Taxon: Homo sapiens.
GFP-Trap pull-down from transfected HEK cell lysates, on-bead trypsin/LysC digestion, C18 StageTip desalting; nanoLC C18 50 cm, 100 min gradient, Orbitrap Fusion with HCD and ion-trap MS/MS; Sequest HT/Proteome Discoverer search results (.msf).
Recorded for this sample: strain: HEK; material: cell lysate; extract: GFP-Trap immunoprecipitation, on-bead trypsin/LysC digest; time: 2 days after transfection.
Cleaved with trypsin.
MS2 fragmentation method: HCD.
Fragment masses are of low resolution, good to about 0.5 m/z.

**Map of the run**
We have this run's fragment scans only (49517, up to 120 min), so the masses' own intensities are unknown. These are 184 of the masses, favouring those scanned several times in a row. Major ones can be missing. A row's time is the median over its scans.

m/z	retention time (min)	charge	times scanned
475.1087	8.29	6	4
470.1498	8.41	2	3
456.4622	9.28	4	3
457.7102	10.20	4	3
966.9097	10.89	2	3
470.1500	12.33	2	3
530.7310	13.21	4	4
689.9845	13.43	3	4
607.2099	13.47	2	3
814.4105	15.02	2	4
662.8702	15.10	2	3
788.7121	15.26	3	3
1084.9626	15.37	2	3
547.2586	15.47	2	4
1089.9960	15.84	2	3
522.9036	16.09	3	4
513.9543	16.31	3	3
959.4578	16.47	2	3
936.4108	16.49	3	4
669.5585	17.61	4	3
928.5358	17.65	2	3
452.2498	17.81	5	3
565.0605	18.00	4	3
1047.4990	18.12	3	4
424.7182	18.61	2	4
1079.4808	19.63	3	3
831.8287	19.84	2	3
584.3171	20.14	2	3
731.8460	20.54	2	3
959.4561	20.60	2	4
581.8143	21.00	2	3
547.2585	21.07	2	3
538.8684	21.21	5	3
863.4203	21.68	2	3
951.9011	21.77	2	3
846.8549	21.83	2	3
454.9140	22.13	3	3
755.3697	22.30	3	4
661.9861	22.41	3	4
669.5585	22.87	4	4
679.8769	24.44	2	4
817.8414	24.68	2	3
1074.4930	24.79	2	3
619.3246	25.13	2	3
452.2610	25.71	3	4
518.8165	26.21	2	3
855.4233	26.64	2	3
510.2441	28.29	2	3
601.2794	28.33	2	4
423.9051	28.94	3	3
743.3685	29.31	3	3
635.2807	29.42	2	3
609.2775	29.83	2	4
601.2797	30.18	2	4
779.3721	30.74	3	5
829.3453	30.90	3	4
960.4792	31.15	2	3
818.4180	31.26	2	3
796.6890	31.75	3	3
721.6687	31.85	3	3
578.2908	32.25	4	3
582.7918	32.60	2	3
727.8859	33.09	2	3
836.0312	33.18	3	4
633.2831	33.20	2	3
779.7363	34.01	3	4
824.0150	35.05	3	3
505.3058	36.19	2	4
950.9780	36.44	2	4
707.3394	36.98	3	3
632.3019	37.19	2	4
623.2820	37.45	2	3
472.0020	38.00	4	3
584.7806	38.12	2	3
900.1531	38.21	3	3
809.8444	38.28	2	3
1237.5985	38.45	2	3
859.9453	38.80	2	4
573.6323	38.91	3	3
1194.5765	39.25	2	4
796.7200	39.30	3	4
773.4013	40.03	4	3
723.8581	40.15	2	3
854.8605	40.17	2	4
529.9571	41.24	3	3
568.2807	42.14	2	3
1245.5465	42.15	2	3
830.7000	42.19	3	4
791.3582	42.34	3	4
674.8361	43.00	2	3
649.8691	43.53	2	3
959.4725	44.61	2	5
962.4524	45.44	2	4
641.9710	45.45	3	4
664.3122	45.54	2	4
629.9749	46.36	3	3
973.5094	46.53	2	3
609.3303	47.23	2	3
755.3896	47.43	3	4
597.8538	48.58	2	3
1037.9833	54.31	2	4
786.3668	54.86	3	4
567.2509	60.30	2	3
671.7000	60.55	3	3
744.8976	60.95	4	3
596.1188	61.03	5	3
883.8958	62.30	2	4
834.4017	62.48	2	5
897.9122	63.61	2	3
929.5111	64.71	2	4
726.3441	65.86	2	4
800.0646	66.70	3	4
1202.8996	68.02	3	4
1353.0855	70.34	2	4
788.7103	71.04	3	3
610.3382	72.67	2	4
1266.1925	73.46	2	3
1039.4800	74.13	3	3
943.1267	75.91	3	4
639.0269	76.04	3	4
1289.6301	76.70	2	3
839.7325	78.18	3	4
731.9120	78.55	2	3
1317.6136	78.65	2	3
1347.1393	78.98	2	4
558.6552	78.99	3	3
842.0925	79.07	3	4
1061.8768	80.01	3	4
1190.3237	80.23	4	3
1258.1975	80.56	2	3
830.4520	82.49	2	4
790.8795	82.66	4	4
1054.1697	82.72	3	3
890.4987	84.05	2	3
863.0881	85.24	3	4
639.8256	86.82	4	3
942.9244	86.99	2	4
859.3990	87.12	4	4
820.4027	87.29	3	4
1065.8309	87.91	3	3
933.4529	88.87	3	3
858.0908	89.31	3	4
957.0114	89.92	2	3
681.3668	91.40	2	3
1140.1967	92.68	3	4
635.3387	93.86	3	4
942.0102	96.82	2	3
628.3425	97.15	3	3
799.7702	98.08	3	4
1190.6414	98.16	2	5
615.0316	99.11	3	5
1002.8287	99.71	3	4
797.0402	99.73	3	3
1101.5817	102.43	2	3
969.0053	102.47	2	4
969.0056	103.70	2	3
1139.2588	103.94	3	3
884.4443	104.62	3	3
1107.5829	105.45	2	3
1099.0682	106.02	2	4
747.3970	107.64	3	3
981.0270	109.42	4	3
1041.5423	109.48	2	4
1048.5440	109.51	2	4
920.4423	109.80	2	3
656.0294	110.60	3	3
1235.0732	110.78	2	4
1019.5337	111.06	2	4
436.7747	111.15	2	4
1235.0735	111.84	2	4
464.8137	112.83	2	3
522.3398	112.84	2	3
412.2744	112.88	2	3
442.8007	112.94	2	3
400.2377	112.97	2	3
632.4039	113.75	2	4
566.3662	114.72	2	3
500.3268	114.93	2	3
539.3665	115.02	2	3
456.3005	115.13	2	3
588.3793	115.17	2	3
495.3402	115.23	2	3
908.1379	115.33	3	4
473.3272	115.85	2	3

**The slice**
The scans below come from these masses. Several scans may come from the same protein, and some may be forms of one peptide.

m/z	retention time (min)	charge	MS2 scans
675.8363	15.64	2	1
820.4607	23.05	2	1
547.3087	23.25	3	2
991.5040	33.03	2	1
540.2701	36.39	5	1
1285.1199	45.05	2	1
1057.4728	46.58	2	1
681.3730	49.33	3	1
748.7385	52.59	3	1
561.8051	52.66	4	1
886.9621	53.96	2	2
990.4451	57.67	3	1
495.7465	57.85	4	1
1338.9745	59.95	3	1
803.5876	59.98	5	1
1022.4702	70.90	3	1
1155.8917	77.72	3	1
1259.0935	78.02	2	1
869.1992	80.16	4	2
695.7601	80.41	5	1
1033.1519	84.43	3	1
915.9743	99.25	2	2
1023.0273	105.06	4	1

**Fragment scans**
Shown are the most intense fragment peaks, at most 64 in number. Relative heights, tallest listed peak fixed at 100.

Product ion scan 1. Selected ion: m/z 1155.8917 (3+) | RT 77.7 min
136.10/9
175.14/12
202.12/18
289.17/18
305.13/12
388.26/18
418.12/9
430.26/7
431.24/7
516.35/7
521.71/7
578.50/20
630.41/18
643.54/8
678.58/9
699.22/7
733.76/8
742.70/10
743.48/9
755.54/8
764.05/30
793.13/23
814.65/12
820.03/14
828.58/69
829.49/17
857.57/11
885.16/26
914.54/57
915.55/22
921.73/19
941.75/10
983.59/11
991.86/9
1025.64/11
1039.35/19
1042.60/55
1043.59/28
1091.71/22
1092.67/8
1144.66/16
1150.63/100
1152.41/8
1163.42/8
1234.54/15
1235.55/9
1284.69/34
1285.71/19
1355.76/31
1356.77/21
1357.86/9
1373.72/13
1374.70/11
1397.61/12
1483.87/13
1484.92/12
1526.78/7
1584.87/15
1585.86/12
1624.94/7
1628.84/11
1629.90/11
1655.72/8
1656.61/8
What each peak is:
828.58  b14 2+
914.54  y8
1042.60  y9
1284.69  y11
1355.76  y12
764.05  b13 2+
1043.59  y9 isotope
885.16  b15 2+
793.13  y14 2+
1091.71  b19 2+
915.55  y8 isotope
1356.77  y12 isotope
578.50  y10 2+
1285.71  y11 isotope
630.41  y5
202.12  b2
388.26  y3
289.17  y2
1584.87  y14
1234.54  b11
1483.87  y13
1484.92  y13 isotope
305.13  b3
175.14  y1
1397.61  b12
1585.86  y14 isotope
1025.64  y9-NH3
857.57  y7
941.75  b16 2+
742.70  y13 2+
418.12  b4
678.58  y12 2+
136.10  Imm-Y
743.48  y6
991.86  b17 2+
1235.55  b11 isotope
1655.72  b14
1152.41  y20 2+
1656.61  b14 isotope
1163.42  b10
516.35  y4
1526.78  b13
521.71  y9 2+
699.22  b12 2+
Rank 1: NSCISEEERDAYEELLTQAEIQGNINKVNR
How sure: probable, 90%
From: Ras GTPase-activating-like protein IQGAP2 (IQGAP2, Q13576)

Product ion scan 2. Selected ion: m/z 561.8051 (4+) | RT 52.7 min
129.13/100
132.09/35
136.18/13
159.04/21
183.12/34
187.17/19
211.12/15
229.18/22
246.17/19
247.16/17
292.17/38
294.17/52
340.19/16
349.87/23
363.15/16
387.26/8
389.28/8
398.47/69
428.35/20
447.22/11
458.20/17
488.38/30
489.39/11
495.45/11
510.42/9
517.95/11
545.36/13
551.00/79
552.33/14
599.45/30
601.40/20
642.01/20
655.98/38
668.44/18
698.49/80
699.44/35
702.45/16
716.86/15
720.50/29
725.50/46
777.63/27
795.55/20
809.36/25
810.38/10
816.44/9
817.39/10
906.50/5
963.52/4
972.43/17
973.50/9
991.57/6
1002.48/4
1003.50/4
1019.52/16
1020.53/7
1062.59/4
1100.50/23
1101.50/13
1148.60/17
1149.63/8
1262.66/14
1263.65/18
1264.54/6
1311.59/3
What each peak is:
698.49  y6
398.47  y7 2+
725.50  b13 2+
699.44  y6 isotope
488.38  y4
349.87  y6 2+
601.40  y5
795.55  y7
668.44  b12 2+
458.20  b4
211.12  b2-NH3
136.18  Imm-Y
489.39  y4 isotope
387.26  y3
1062.59  b9
963.52  b8
Rank 1: ARDDYKTLVGSENPPLTVIR
How sure: probable, 90%
From: Ras GTPase-activating-like protein IQGAP2 (IQGAP2, Q13576)

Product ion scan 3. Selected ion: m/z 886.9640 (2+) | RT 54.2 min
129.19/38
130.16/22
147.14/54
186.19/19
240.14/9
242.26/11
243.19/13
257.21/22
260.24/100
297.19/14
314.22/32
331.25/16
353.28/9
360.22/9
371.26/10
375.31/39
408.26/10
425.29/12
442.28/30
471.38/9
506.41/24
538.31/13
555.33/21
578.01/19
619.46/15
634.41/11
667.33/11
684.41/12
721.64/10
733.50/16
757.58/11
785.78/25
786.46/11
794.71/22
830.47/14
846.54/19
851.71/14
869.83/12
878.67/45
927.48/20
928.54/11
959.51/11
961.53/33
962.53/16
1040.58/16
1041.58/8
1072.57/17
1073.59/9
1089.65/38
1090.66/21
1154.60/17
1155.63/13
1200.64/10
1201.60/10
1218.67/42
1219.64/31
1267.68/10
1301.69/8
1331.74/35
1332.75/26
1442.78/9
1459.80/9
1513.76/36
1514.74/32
What each peak is:
260.24  y2
147.14  y1
1218.67  y10
375.31  y3
1089.65  y9
129.19  y1-H2O
1513.76  b13
1331.74  y11
961.53  y8
314.22  b3
1514.74  b13 isotope
1219.64  y10 isotope
442.28  b4
1332.75  y11 isotope
506.41  y4
794.71  y13 2+
555.33  b5
1090.66  y9 isotope
927.48  b8
846.54  y7
578.01  b10 2+
186.19  b2
1072.57  y9-NH3
1154.60  b10
1040.58  b9
733.50  y6
962.53  y8 isotope
619.46  y5
851.71  y14 2+
297.19  b3-NH3
243.19  y2-NH3
1155.63  b10 isotope
538.31  b5-NH3
684.41  b6
425.29  b4-NH3
242.26  y2-H2O
928.54  b8 isotope
634.41  b11 2+
757.58  b13 2+
667.33  b6-NH3
1200.64  y10-H2O
1267.68  b11
1442.78  y12-NH3
1073.59  y9-NH3 isotope
1459.80  y12
1041.58  b9 isotope
Rank 1: ANQQLEKDLNLMDIK
How sure: secure, 99%
From: Ras GTPase-activating-like protein IQGAP2 (IQGAP2, Q13576)

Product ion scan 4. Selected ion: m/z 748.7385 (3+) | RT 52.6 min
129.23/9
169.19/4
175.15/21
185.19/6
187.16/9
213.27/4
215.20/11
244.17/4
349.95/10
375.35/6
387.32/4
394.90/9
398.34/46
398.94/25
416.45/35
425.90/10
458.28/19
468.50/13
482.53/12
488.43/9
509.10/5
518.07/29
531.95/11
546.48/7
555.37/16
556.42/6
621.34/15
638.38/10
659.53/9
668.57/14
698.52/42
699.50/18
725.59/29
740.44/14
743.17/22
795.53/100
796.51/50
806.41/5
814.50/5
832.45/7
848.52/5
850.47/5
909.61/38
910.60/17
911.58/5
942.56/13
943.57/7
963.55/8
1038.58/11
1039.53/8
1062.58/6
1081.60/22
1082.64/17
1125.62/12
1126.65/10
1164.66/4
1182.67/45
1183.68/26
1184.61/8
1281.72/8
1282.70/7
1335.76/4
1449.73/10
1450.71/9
Same neutral mass as scan 2, at another charge and at about the same time. Recurring here: scan 2's b12 2+, b13 2+, y3, y4, y6, y6 2+, y7 and y7 2+.
What each peak is:
795.53  y7
796.51  y7 isotope
398.34  y7 2+
1182.67  y11
698.52  y6
909.61  y8
725.59  b13 2+
1183.68  y11 isotope
743.17  precursor-H2O 3+
175.15  y1
458.28  b4
699.50  y6 isotope
910.60  y8 isotope
621.34  b5
668.57  b12 2+
942.56  y17-H2O 2+
1125.62  y10
482.53  b8 2+
1038.58  y9
531.95  b9 2+
349.95  y6 2+
425.90  b7 2+
1449.73  b13
1126.65  y10 isotope
488.43  y4
659.53  b12-H2O 2+
1450.71  b13 isotope
1039.53  y9 isotope
1281.72  y12
963.55  b8
1282.70  y12 isotope
832.45  b7-H2O
375.35  b6 2+
1062.58  b9
850.47  b7
1164.66  y11-H2O
387.32  y3
1335.76  b12
Rank 1: ARDDYKTLVGSENPPLTVIR
How sure: secure, 99%
From: Ras GTPase-activating-like protein IQGAP2 (IQGAP2, Q13576)

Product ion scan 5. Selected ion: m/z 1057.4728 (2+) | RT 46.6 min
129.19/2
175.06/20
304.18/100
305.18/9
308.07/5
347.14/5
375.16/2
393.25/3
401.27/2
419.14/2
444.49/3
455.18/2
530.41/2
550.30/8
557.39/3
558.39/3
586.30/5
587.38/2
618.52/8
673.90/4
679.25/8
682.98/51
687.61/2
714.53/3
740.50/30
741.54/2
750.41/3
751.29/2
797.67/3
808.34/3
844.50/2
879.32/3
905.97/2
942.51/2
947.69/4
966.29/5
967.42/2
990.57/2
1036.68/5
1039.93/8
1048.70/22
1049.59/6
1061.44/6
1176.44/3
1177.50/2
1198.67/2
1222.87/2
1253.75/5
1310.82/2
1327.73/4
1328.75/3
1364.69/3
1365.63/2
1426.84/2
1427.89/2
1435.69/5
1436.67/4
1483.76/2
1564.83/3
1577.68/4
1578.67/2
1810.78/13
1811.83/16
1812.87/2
What each peak is:
304.18  y2
682.98  y11 2+
740.50  y12 2+
1048.70  precursor-H2O 2+
175.06  y1
1811.83  b16 isotope
1810.78  b16
618.52  y10 2+ or b11 2+
550.30  y4
679.25  y5
1061.44  y9-H2O
966.29  y8
1435.69  b13
308.07  b3
1436.67  b13 isotope
1577.68  y13-NH3
750.41  b7
1564.83  b14
393.25  a4
1364.69  y11
808.34  y6
1578.67  y13-NH3 isotope
967.42  y8 isotope
419.14  y3
401.27  y3-H2O
751.29  b7 isotope
1365.63  y11 isotope
Rank 1: YGSIVDDERLSAEEMDER
How sure: secure, 99%
From: Ras GTPase-activating-like protein IQGAP2 (IQGAP2, Q13576)

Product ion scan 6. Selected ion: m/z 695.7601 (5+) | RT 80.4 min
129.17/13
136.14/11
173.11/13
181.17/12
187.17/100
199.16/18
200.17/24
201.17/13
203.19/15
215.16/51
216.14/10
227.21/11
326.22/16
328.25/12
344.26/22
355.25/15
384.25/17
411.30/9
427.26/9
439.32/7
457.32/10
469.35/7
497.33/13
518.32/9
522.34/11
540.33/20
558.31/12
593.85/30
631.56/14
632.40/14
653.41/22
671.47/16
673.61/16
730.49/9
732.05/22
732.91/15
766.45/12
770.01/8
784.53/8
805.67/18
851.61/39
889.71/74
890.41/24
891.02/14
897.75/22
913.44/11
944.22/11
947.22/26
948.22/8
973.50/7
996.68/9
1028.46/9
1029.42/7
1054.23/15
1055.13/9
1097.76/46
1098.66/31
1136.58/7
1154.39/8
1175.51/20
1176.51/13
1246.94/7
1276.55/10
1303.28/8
What each peak is:
187.17  a2
889.71  y15 2+
215.16  b2
1097.76  y19 2+
947.22  y16 2+
200.17  y2-H2O
897.75  b17 2+ or y24 3+
653.41  b6-H2O
344.26  b3
540.33  b5-H2O
805.67  y13 2+
671.47  b6
326.22  b3-H2O
1054.23  y18 2+
355.25  y3
631.56  y5
129.17  y1-H2O
558.31  b5
766.45  b7-H2O
136.14  Imm-Y
518.32  y4
427.26  b4-H2O
730.49  y6
996.68  y17 2+
770.01  y20 3+
784.53  b7
1154.39  y20 2+
973.50  y8
1246.94  y22 2+
1136.58  y9
Rank 1: TLETLLLPTANISDVDPAHAQHYQDVLYHAK picked at isotope +1
How sure: probable, 85%
From: Ras GTPase-activating-like protein IQGAP2 (IQGAP2, Q13576)

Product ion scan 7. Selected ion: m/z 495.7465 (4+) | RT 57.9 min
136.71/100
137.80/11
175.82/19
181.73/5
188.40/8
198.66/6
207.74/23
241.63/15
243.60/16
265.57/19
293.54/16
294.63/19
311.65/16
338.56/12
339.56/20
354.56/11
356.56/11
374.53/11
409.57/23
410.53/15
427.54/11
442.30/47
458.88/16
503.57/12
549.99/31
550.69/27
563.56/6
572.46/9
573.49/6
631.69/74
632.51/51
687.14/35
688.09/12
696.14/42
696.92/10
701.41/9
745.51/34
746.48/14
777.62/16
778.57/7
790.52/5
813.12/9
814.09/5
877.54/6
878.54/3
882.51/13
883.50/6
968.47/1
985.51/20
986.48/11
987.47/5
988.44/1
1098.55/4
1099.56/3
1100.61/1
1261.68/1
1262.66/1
What each peak is:
631.69  y10 2+
696.14  y11 2+
687.14  y11-H2O 2+
745.51  y6
549.99  y9 2+ or b9 2+
985.51  y8
777.62  y12 2+
746.48  y6 isotope
882.51  y7 or b7
503.57  y4
427.54  b4
986.48  y8 isotope
374.53  y3
813.12  y13 2+
572.46  b5-H2O
701.41  b6-H2O
1261.68  y10
1262.66  y10 isotope
Rank 1: QNIAYEYLCHLEEAKR
How sure: probable, 90%
From: Ras GTPase-activating-like protein IQGAP2 (IQGAP2, Q13576)

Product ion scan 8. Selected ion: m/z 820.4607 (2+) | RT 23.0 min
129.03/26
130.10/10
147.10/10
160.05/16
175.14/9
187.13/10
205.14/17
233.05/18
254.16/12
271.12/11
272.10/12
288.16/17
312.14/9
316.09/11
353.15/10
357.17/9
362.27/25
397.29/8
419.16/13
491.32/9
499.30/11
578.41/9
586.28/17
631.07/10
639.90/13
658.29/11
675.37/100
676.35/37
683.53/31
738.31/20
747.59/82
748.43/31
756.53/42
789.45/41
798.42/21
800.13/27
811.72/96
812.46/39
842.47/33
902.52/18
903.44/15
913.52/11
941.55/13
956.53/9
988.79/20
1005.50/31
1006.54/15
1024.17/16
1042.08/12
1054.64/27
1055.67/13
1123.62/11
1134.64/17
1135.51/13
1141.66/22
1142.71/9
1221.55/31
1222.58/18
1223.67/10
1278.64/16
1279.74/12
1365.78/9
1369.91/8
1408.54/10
What each peak is:
811.72  precursor-H2O 2+
747.59  b13 2+
842.47  b7
683.53  b12 2+
1054.64  b9
362.27  y3
1141.66  b10
798.42  y7
586.28  y5
1278.64  b11
941.55  b8
639.90  b11 2+
1055.67  b9 isotope
254.16  b2-NH3
1279.74  b11 isotope
271.12  b2
913.52  y8
1123.62  b10-H2O
499.30  y4
147.10  y1
578.41  y10 2+
1365.78  b12
1142.71  b10 isotope
1369.91  y12
Rank 1: NRITLEDVISHSKK
How sure: secure, 99%
From: Ras GTPase-activating-like protein IQGAP2 (IQGAP2, Q13576)

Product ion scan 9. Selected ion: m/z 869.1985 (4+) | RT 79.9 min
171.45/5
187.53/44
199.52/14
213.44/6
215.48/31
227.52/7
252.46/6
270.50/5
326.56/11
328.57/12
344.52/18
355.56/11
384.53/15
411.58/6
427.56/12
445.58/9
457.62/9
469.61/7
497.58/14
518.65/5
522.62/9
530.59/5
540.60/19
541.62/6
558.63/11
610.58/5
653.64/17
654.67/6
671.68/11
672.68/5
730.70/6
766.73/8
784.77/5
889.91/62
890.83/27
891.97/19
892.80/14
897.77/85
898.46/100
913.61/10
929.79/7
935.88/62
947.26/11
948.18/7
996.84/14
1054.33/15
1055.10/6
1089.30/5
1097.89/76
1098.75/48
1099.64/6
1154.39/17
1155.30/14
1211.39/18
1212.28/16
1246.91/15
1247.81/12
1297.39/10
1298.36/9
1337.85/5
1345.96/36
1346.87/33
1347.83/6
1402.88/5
What each peak is:
897.77  b17 2+ or y24 3+
1097.89  y19 2+
889.91  y15 2+
1345.96  y24 2+
1211.39  y21 2+
1154.39  y20 2+
1246.91  y22 2+
1054.33  y18 2+
996.84  y17 2+
947.26  y16 2+
1297.39  y23 2+
Rank 1: TLETLLLPTANISDVDPAHAQHYQDVLYHAK
How sure: secure, 99%
From: Ras GTPase-activating-like protein IQGAP2 (IQGAP2, Q13576)

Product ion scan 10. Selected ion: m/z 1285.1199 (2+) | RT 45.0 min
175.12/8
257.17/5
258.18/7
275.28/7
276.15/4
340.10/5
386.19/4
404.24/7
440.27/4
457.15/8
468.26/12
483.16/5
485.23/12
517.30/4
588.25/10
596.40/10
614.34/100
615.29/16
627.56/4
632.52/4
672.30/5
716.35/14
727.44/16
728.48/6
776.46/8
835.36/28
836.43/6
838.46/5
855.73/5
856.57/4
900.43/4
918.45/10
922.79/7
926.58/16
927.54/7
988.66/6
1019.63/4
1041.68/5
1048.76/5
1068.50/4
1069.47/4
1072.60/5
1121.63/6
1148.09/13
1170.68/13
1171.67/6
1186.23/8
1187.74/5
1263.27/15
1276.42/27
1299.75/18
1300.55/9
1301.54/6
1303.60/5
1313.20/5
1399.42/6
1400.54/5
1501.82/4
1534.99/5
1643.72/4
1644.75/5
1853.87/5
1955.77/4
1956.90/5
What each peak is:
614.34  y5
835.36  b7-H2O
1276.42  precursor-H2O 2+
926.58  y8
727.44  y6
615.29  y5 isotope
716.35  b6
1170.68  y10
1148.09  b20 2+
588.25  b5
596.40  y5-H2O
918.45  y16-H2O 2+
457.15  b4
1186.23  y20 2+
404.24  y3
275.28  y2
258.18  y2-NH3
728.48  y6 isotope
1171.67  y10 isotope
1121.63  y19 2+
1853.87  y16
1956.90  b17 isotope
838.46  y7-NH3
257.17  y2-H2O
1644.75  b14 isotope
1041.68  y9
1068.50  b9
1643.72  b14
1955.77  b17
1501.82  y13
517.30  y4
386.19  y3-H2O
Rank 1: TPEEMKHSQSMIEDAQLPLEQK
How sure: secure, 99%
From: Ras GTPase-activating-like protein IQGAP2 (IQGAP2, Q13576)

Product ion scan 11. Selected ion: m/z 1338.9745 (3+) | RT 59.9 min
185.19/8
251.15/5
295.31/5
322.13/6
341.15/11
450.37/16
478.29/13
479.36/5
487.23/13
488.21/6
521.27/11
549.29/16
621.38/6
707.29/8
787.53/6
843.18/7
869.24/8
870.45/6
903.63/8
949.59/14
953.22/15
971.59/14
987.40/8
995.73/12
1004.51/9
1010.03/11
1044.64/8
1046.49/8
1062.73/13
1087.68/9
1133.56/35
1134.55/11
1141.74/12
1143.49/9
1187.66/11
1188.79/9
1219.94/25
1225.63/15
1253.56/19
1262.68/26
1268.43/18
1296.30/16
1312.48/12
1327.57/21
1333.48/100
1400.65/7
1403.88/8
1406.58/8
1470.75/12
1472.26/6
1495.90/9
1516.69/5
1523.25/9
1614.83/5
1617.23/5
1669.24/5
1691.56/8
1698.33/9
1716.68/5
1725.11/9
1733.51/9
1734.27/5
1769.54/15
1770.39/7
What each peak is:
1219.94  b22 2+ or y31-H2O 3+
1268.43  y32 3+ or b23-NH3 2+
450.37  y3
549.29  b5
1225.63  y31 3+
1769.54  y30 2+
949.59  b9
971.59  y7
478.29  b4
1062.73  b10
1010.03  b18 2+
341.15  b3
1187.66  y9
1698.33  y28 2+
1044.64  b10-H2O or b19-H2O 2+
1046.49  y17-H2O 2+
185.19  a2
1403.88  y23 2+
479.36  b4 isotope
Rank 1: VLQHAASNKLFEGEN[+0.9840]EHLSSMNNYLSETYQEFRK
How sure: favoured, 75%
Next best: VLQHAASNKLFEGENEHLSSMNNYLSETYQEFRK picked at isotope +1, outside chance, 10%
The 1 Da shift has two readings: isotope or deamidation.
From: Ras GTPase-activating-like protein IQGAP2 (IQGAP2, Q13576)

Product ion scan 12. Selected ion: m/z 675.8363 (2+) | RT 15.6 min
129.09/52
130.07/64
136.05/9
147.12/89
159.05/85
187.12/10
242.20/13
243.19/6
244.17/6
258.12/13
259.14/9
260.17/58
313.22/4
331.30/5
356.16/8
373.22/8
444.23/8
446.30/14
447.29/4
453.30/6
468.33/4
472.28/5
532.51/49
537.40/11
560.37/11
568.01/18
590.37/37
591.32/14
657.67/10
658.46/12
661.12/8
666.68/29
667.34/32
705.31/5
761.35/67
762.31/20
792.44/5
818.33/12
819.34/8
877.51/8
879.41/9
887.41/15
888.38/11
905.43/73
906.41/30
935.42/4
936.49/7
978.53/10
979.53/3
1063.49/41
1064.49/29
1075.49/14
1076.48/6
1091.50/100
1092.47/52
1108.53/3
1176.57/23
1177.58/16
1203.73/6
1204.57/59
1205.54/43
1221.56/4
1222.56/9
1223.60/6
What each peak is:
1091.50  b10
147.12  y1
159.05  Imm-W
905.43  b9
761.35  b7
130.07  y1-NH3
1204.57  b11
260.17  y2
1092.47  b10 isotope
129.09  y1-H2O
1205.54  b11 isotope
590.37  y5
906.41  b9 isotope
666.68  precursor-H2O 2+
1176.57  a11
762.31  b7 isotope
568.01  y10 2+
887.41  b9-H2O
446.30  y3
591.32  y5 isotope
242.20  y2-H2O
818.33  b8
978.53  y9
879.41  y8
373.22  b3
444.23  a4
819.34  b8 isotope
877.51  a9
356.16  b3-NH3
453.30  b9 2+
472.28  b4
705.31  y6
792.44  y7
447.29  y3 isotope
979.53  y9 isotope
Rank 1: SERVSSDGSWLK
How sure: secure, 99%
From: Ras GTPase-activating-like protein IQGAP2 (IQGAP2, Q13576)

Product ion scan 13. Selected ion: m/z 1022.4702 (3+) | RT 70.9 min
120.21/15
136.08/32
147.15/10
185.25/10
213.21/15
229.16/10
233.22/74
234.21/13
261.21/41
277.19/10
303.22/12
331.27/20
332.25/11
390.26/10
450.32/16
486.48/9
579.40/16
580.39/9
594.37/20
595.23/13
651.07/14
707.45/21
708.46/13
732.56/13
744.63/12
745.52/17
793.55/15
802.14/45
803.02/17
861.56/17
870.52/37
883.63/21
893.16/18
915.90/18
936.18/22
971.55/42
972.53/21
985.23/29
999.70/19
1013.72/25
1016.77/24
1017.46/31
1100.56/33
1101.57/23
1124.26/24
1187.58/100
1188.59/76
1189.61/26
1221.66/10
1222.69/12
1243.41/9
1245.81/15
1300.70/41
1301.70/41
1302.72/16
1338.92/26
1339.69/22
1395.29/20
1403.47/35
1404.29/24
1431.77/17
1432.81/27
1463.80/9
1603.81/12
What each peak is:
1187.58  y9
233.22  a2
802.14  b14 2+
971.55  y7
1300.70  y10
261.21  b2
870.52  y6
1403.47  y23 2+
1100.56  y8
136.08  Imm-Y
1338.92  y22 2+
1124.26  y18 2+
1016.77  precursor-H2O 3+
1101.57  y8 isotope
936.18  y23 3+
972.53  y7 isotope
707.45  y5
883.63  b15 2+
594.37  y9 2+
893.16  y22 3+
450.32  y3
579.40  y4
1245.81  y20 2+
120.21  Imm-F
651.07  y10 2+
732.56  y11 2+
708.46  y5 isotope
303.22  y2
147.15  y1
390.26  b3
486.48  y7 2+
1463.80  y11
Rank 1: LFEGENEHLSSMNNYLSETYQEFRK
How sure: secure, 99%
From: Ras GTPase-activating-like protein IQGAP2 (IQGAP2, Q13576)

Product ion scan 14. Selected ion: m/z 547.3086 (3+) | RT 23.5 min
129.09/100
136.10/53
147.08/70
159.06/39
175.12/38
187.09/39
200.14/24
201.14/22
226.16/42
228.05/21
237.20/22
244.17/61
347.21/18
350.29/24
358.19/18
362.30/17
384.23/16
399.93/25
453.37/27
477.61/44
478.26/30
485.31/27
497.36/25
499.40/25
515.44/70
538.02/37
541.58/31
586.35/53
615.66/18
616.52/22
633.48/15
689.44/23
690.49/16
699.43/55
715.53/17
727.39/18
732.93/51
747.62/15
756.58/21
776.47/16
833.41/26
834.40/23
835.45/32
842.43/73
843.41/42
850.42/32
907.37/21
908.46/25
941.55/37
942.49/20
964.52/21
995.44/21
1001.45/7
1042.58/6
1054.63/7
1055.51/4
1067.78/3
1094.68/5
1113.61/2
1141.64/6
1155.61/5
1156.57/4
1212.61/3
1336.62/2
Same neutral mass as scan 8, in a different charge state and at about the same time. Recurring here: scan 8's b8, b9, b10, b13 2+, y1, y3, y4 and y5.
What each peak is:
129.09  y1-H2O
842.43  b7
147.08  y1
699.43  y6
586.35  y5
136.10  b2 2+
843.41  b7 isotope
941.55  b8
541.58  precursor-H2O 3+
485.31  b4
399.93  y7 2+
499.40  y4
350.29  y6 2+
942.49  b8 isotope
727.39  b6
362.30  y3
384.23  b3
747.62  b13 2+
1054.63  b9
1042.58  y9
1141.64  b10
1155.61  y10
1156.57  y10 isotope
1055.51  b9 isotope
1113.61  a10
Rank 1: NRITLEDVISHSKK
How sure: secure, 99%
From: Ras GTPase-activating-like protein IQGAP2 (IQGAP2, Q13576)

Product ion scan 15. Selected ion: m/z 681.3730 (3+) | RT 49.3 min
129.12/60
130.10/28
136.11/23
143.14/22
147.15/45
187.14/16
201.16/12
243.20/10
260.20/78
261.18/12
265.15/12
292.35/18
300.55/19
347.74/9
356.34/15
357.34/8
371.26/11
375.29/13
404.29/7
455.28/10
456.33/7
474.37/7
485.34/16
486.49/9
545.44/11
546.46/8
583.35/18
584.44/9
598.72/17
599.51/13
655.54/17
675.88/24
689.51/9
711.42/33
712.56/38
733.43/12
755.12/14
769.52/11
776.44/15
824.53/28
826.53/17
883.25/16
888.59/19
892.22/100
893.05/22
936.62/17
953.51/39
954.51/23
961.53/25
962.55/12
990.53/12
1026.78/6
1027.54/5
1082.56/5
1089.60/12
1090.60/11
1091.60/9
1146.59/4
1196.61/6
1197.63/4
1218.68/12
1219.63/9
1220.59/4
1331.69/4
Compared with scan 3, this peptide measures about 269.18 Da heavier. Recurring here: scan 3's y1, y2, y3, y6, y8, y9, y10 and y11. Shifted by that mass: scan 3's b2 to 455.28 (b4 here), b3 to 583.35 (b5 here), b4 to 711.42 (b6 here), b5 to 824.53 (b7 here), b6 to 953.51 (b8 here).
What each peak is:
892.22  b15 2+
260.20  y2
129.12  y1-H2O
147.15  y1
953.51  b8
712.56  b12 2+
711.42  b6
824.53  b7
961.53  y8
954.51  b8 isotope
583.35  b5
292.35  b5 2+
598.72  b10 2+
655.54  b11 2+
356.34  b6 2+
375.29  y3
1218.68  y10
1089.60  y9
733.43  y6
962.55  y8 isotope
545.44  y9 2+
243.20  y2-NH3
455.28  b4
1219.63  y10 isotope
584.44  b5 isotope
1196.61  b10
1197.63  b10 isotope
1331.69  y11
Rank 1: IRANQQLEKDLNLMDIK
How sure: secure, 99%
From: Ras GTPase-activating-like protein IQGAP2 (IQGAP2, Q13576)

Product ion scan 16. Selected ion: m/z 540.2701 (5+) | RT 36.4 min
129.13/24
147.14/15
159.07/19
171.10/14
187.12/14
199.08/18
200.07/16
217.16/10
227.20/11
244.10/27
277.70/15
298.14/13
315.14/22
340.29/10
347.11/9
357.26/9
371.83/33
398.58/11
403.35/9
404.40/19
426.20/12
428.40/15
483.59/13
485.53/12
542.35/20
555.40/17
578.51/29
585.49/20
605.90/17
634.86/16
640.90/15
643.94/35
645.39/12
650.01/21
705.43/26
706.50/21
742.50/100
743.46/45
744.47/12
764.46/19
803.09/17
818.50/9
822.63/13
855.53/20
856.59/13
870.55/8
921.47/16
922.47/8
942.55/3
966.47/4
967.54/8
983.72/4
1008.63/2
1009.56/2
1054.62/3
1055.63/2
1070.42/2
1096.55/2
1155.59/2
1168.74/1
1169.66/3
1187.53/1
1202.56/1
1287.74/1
Relative to scan 10, this peptide measures about 128.09 Da heavier. Moved by the same mass: scan 10's y2 to 403.35 (y3 here), y4 to 645.39 (y5 here), y5 to 742.50 (y6 here), y6 to 855.53 (y7 here), y8 to 1054.62 (y9 here).
What each peak is:
742.50  y6
743.46  y6 isotope
643.94  b11 2+
371.83  y6 2+
578.51  b10 2+
129.13  y1-H2O
650.01  y11 2+
585.49  y10 2+
855.53  y7
199.08  b2
634.86  b11-H2O 2+
428.40  y7 2+
147.14  y1
640.90  y11-H2O 2+
171.10  a2
822.63  b14 2+
856.59  y7 isotope
645.39  y5
403.35  y3
870.55  y15-H2O 2+
966.47  y8-NH3
983.72  y8
1169.66  y10
1054.62  y9
1155.59  b10
Rank 1: TPEEMKHSQSMIEDAQLPLEQKK
How sure: secure, 99%
From: Ras GTPase-activating-like protein IQGAP2 (IQGAP2, Q13576)

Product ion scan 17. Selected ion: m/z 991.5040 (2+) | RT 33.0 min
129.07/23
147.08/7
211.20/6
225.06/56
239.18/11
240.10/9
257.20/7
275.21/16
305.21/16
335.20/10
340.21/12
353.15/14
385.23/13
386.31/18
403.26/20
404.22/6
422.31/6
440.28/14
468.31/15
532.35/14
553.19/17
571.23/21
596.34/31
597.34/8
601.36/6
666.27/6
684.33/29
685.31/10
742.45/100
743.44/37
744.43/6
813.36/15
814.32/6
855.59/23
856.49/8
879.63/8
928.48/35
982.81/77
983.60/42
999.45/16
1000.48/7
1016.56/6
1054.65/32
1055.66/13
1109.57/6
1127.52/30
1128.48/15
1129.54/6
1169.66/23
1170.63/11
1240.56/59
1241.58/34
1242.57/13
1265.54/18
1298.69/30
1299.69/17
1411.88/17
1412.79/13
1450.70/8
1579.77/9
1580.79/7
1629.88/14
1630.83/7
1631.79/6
Relative to scan 16, this peptide measures about 715.32 Da lighter. Recurring here: scan 16's y1, y3, y6, y7, y8, y9 and y10. Shifted by that mass: that scan's b10 to 440.28 (b4 here).
What each peak is:
742.45  y6
982.81  precursor-H2O 2+
1240.56  b11
225.06  b2
983.60  y8
743.44  y6 isotope
928.48  b8
1241.58  b11 isotope
1054.65  y9
1298.69  y11
1127.52  b10
684.33  b6
1169.66  y10
129.07  y1-H2O
855.59  y7
571.23  b5
403.26  y3
386.31  y3-NH3
553.19  b5-H2O
1411.88  y12
1299.69  y11 isotope
275.21  y2
999.45  b9
813.36  b7
1128.48  b10 isotope
353.15  b3
532.35  y4
1629.88  y14
440.28  b4
385.23  y3-H2O
1055.66  y9 isotope
1412.79  y12 isotope
1170.63  y10 isotope
335.20  b3-H2O
685.31  b6 isotope
1579.77  b14
856.49  y7 isotope
1450.70  b13
879.63  y15 2+
1000.48  b9 isotope
1630.83  y14 isotope
257.20  y2-H2O
1580.79  b14 isotope
147.08  y1
814.32  b7 isotope
1109.57  b10-H2O
666.27  b6-H2O
422.31  b4-H2O
404.22  y3 isotope
Rank 1: HSQSMIEDAQLPLEQKK
How sure: secure, 99%
From: Ras GTPase-activating-like protein IQGAP2 (IQGAP2, Q13576)

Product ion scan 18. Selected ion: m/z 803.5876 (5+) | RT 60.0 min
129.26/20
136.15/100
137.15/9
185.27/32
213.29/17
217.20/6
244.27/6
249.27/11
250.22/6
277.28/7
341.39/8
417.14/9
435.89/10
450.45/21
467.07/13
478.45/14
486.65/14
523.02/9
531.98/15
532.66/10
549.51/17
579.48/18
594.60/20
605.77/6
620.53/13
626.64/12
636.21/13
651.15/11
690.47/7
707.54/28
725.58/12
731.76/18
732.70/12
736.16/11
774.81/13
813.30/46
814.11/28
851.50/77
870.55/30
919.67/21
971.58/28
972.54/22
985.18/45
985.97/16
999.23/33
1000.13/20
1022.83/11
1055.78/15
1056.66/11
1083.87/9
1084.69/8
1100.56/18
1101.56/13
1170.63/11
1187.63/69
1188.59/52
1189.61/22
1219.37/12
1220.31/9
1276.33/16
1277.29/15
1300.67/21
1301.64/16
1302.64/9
Against scan 13, the neutral mass is about 948.51 Da heavier. Recurring here: scan 13's y6, y7, y7 2+, y8, y9, y9 2+, y10 and y10 2+. Moved by the same mass, divided by the ion's charge: scan 13's b14 2+ to 1276.33 (b23 2+ here).
What each peak is:
136.15  Imm-Y
851.50  b23 3+
1187.63  y9
1188.59  y9 isotope
813.30  b22 3+
985.18  y24 3+
999.23  y16 2+
185.27  a2
870.55  y6
971.58  y7
707.54  y5 or b7
972.54  y7 isotope
1300.67  y10
450.45  y3
129.26  y1-H2O
594.60  y9 2+
579.48  y4
1100.56  y8
213.29  b2
549.51  b5
1301.64  y10 isotope
1276.33  b23 2+
1055.78  y17 2+
531.98  b10 2+
486.65  y7 2+
478.45  b4
1101.56  y8 isotope
620.53  b6
1219.37  b22 2+
1170.63  y9-NH3
651.15  y10 2+
1022.83  y25 3+
435.89  y6 2+
341.39  b3
605.77  b11 2+
Rank 1: VLQHAASNKLFEGENEHLSSMNNYLSETYQEFRK
How sure: secure, 99%
From: Ras GTPase-activating-like protein IQGAP2 (IQGAP2, Q13576)

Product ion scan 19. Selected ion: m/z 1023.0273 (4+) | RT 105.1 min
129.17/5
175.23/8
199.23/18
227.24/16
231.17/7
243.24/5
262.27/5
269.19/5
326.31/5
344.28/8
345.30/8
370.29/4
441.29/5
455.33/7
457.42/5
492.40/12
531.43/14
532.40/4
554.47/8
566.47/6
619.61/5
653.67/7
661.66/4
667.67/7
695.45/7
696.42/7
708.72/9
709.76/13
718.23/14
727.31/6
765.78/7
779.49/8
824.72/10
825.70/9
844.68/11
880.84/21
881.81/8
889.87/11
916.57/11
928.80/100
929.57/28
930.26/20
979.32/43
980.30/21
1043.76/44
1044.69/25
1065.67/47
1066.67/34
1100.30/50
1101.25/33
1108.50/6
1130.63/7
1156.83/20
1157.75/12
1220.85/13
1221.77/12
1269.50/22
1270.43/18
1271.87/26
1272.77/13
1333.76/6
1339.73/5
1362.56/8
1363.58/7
What each peak is:
928.80  y17 2+
1100.30  y20 2+
1065.67  b9
1043.76  y19 2+
979.32  y18 2+
1066.67  b9 isotope
1271.87  y23 2+
1156.83  y21 2+
199.23  a2
227.24  b2
718.23  b13 2+
1220.85  y22 2+
492.40  y4
844.68  y15 2+
889.87  b16 2+
916.57  y8
554.47  b5
175.23  y1
344.28  y3-NH3
779.49  y7
455.33  b4
1130.63  y10
1333.76  b12
262.27  y2
Rank 1: LIIDVIRNQPGNTLTEILETPATAQQEVDHATDMVSR
How sure: secure, 99%
From: Ras GTPase-activating-like protein IQGAP2 (IQGAP2, Q13576)

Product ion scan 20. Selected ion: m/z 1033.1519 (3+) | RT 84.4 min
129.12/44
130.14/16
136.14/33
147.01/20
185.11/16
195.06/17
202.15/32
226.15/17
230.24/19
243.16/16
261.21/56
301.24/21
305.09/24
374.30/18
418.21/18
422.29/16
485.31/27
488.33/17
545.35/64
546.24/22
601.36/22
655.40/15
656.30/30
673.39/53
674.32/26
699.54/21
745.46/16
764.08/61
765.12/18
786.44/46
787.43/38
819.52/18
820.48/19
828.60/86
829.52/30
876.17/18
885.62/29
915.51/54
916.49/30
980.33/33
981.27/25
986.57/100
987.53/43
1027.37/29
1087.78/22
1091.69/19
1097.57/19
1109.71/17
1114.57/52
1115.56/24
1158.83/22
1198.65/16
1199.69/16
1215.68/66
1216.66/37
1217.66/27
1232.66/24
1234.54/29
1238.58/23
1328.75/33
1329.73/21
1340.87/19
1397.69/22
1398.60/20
What each peak is:
986.57  y9
828.60  b14 2+
1215.68  y11
545.35  y5
764.08  b13 2+
261.21  y2
915.51  y8
673.39  y6
1114.57  y10
786.44  y7
129.12  y1-H2O
987.53  y9 isotope
1216.66  y11 isotope
1328.75  y12
136.14  Imm-Y
202.15  b2
916.49  y8 isotope
1234.54  b11
674.32  y6 isotope
305.09  b3
1115.56  y10 isotope
546.24  y5 isotope
1158.83  y20-H2O 2+
1397.69  b12
1329.73  y12 isotope
699.54  b12 2+
1398.60  b12 isotope
147.01  y1
1097.57  y10-NH3
1091.69  b19 2+
819.52  b14-H2O 2+
374.30  y3
418.21  b4
488.33  y4
243.16  y2-H2O
185.11  b2-NH3
1198.65  y11-NH3
655.40  y6-H2O
Rank 1: NSCISEEERDAYEELLTQAEIQGNINK picked at isotope +1
How sure: favoured, 75%
Next best: NSCISEEERDAYEELLTQ[+0.9840]AEIQGNINK, outside chance, 10%
The 1 Da shift has two readings: isotope or deamidation.
From: Ras GTPase-activating-like protein IQGAP2 (IQGAP2, Q13576)

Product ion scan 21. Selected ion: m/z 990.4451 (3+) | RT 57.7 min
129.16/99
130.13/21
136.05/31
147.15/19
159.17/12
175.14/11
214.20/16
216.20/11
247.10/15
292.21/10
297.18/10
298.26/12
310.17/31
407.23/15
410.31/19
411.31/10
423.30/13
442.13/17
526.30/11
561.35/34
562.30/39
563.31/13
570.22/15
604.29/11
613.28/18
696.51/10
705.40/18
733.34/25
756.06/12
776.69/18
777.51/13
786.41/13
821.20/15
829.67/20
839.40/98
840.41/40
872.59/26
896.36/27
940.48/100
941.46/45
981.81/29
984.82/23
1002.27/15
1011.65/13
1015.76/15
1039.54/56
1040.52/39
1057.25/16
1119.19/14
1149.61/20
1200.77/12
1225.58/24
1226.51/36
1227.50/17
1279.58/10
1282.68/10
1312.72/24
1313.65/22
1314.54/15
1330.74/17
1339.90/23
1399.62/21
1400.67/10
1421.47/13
What each peak is:
940.48  y8
129.16  y1-H2O
839.40  y7
1039.54  y9
941.46  y8 isotope
840.41  y7 isotope
1040.52  y9 isotope
1226.51  b9
136.05  Imm-Y
310.17  y2
896.36  b6
872.59  y15 2+
733.34  b5
1312.72  y11
1225.58  y10
984.82  precursor-H2O 3+
1339.90  y22 2+
1313.65  y11 isotope
1399.62  y12
829.67  b13 2+
147.15  y1
613.28  y5
1330.74  b22 2+ or y22-H2O 2+
1227.50  b9 isotope
1015.76  b16 2+
407.23  b3
570.22  b4
1119.19  y19 2+
423.30  y3
1421.47  y23 2+
1200.77  y20 2+
159.17  Imm-W
526.30  y4
292.21  b2
1400.67  y12 isotope
Rank 1: KYDYYYNTDSKESSWVTPESCLYK
How sure: probable, 90%
From: Ras GTPase-activating-like protein IQGAP2 (IQGAP2, Q13576)

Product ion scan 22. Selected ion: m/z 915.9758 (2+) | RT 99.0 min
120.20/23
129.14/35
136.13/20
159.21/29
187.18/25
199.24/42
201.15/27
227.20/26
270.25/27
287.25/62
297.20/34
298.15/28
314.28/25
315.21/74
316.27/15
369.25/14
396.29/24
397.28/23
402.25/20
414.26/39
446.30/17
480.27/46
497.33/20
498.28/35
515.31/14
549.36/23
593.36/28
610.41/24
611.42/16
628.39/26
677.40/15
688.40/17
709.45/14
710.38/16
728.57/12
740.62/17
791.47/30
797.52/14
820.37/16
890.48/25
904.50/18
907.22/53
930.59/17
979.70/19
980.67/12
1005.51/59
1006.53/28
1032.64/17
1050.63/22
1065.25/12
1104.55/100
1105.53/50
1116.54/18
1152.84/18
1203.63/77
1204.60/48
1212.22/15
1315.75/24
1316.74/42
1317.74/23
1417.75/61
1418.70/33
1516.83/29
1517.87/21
What each peak is:
1104.55  y10
1203.63  y11
315.21  b2
287.25  a2
1417.75  y13
1005.51  y9
907.22  precursor-H2O 2+
1105.53  y10 isotope
1204.60  y11 isotope
1316.74  y12
414.26  b3
498.28  b4-NH3
129.14  y1-H2O
297.20  b2-H2O
1418.70  y13 isotope
791.47  y7
1516.83  y14
159.21  Imm-W
593.36  y11-H2O 2+
1006.53  y9 isotope
628.39  b5
890.48  y8
187.18  y2-NH3
396.29  b3-H2O
610.41  b5-H2O
549.36  y5
1317.74  y12 isotope
1517.87  y14 isotope
497.33  b4-H2O
446.30  y4
710.38  b6-NH3
677.40  y6
709.45  b6-H2O
515.31  b4
Rank 1: QWVTLVVDVNQCLEGK
How sure: probable, 90%
From: Ras GTPase-activating-like protein IQGAP2 (IQGAP2, Q13576)

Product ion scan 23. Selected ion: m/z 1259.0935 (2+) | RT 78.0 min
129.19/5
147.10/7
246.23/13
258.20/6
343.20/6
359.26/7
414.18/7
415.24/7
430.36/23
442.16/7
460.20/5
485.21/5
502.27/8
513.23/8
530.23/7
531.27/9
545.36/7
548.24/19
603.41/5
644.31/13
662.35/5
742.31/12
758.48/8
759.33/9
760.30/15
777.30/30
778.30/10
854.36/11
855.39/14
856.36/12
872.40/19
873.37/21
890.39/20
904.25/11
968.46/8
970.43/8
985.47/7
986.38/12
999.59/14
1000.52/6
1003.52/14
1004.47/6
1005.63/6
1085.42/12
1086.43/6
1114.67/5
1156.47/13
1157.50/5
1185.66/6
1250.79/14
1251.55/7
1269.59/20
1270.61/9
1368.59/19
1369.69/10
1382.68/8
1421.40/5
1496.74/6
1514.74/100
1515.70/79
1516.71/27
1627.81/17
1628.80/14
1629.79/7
What each peak is:
1514.74  y13
1515.70  y13 isotope
777.30  b8
430.36  y4
873.37  b9-NH3
890.39  b9
548.24  b6
872.40  b9-H2O
1627.81  y14
760.30  b8-NH3
1003.52  b10
999.59  y8
1628.80  y14 isotope
246.23  y2
644.31  b7-H2O
986.38  b10-NH3
854.36  y7-NH3
778.30  b8 isotope
531.27  b6-NH3
759.33  b8-H2O
530.23  b6-H2O
359.26  y3
545.36  y5
1004.47  b10 isotope
1000.52  y8 isotope
258.20  b3-H2O
1185.66  y10
1496.74  y13-H2O
1114.67  y9
662.35  b7
460.20  b5-NH3
129.19  y1-H2O
Rank 1: SSTSNANDIIPECADKYYDALVK
How sure: probable, 90%
From: Ras GTPase-activating-like protein IQGAP2 (IQGAP2, Q13576)

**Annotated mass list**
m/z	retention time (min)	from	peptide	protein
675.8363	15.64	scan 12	SERVSSDGSWLK	IQGAP2
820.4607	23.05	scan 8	NRITLEDVISHSKK	IQGAP2
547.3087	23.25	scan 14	NRITLEDVISHSKK	IQGAP2
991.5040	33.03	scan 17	HSQSMIEDAQLPLEQKK	IQGAP2
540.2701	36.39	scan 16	TPEEMKHSQSMIEDAQLPLEQKK	IQGAP2
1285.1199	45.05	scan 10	TPEEMKHSQSMIEDAQLPLEQK	IQGAP2
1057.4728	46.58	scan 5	YGSIVDDERLSAEEMDER	IQGAP2
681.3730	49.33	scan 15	IRANQQLEKDLNLMDIK	IQGAP2
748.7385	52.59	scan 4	ARDDYKTLVGSENPPLTVIR	IQGAP2
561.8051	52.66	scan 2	ARDDYKTLVGSENPPLTVIR	IQGAP2
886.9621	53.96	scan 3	ANQQLEKDLNLMDIK	IQGAP2
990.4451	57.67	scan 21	KYDYYYNTDSKESSWVTPESCLYK	IQGAP2
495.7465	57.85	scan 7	QNIAYEYLCHLEEAKR	IQGAP2
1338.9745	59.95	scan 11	VLQHAASNKLFEGEN[+0.9840]EHLSSMNNYLSETYQEFRK (uncertain)	IQGAP2
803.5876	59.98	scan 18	VLQHAASNKLFEGENEHLSSMNNYLSETYQEFRK	IQGAP2
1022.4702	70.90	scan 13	LFEGENEHLSSMNNYLSETYQEFRK	IQGAP2
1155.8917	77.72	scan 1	NSCISEEERDAYEELLTQAEIQGNINKVNR	IQGAP2
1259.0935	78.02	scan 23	SSTSNANDIIPECADKYYDALVK	IQGAP2
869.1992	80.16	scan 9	TLETLLLPTANISDVDPAHAQHYQDVLYHAK	IQGAP2
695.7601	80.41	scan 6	TLETLLLPTANISDVDPAHAQHYQDVLYHAK picked at isotope +1	IQGAP2
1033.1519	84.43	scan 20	NSCISEEERDAYEELLTQAEIQGNINK picked at isotope +1 (uncertain)	IQGAP2
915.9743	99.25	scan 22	QWVTLVVDVNQCLEGK	IQGAP2
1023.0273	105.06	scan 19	LIIDVIRNQPGNTLTEILETPATAQQEVDHATDMVSR	IQGAP2

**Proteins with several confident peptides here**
- Scans 1, 2, 3, 4, 5, 6, 7, 8, 9, 10, 11, 12, 13, 14, 15, 16, 17, 18, 19, 20, 21, 22 and 23: 19 peptides of Ras GTPase-activating-like protein IQGAP2 (IQGAP2, Q13576). These scans cover residues 14-31, 34-49, 274-303, 472-502, 537-552, 563-585, 591-602, 608-631, 766-785, 815-831, 838-851, 1144-1177, 1306-1342 and 1349-1371 of its 1575 residues.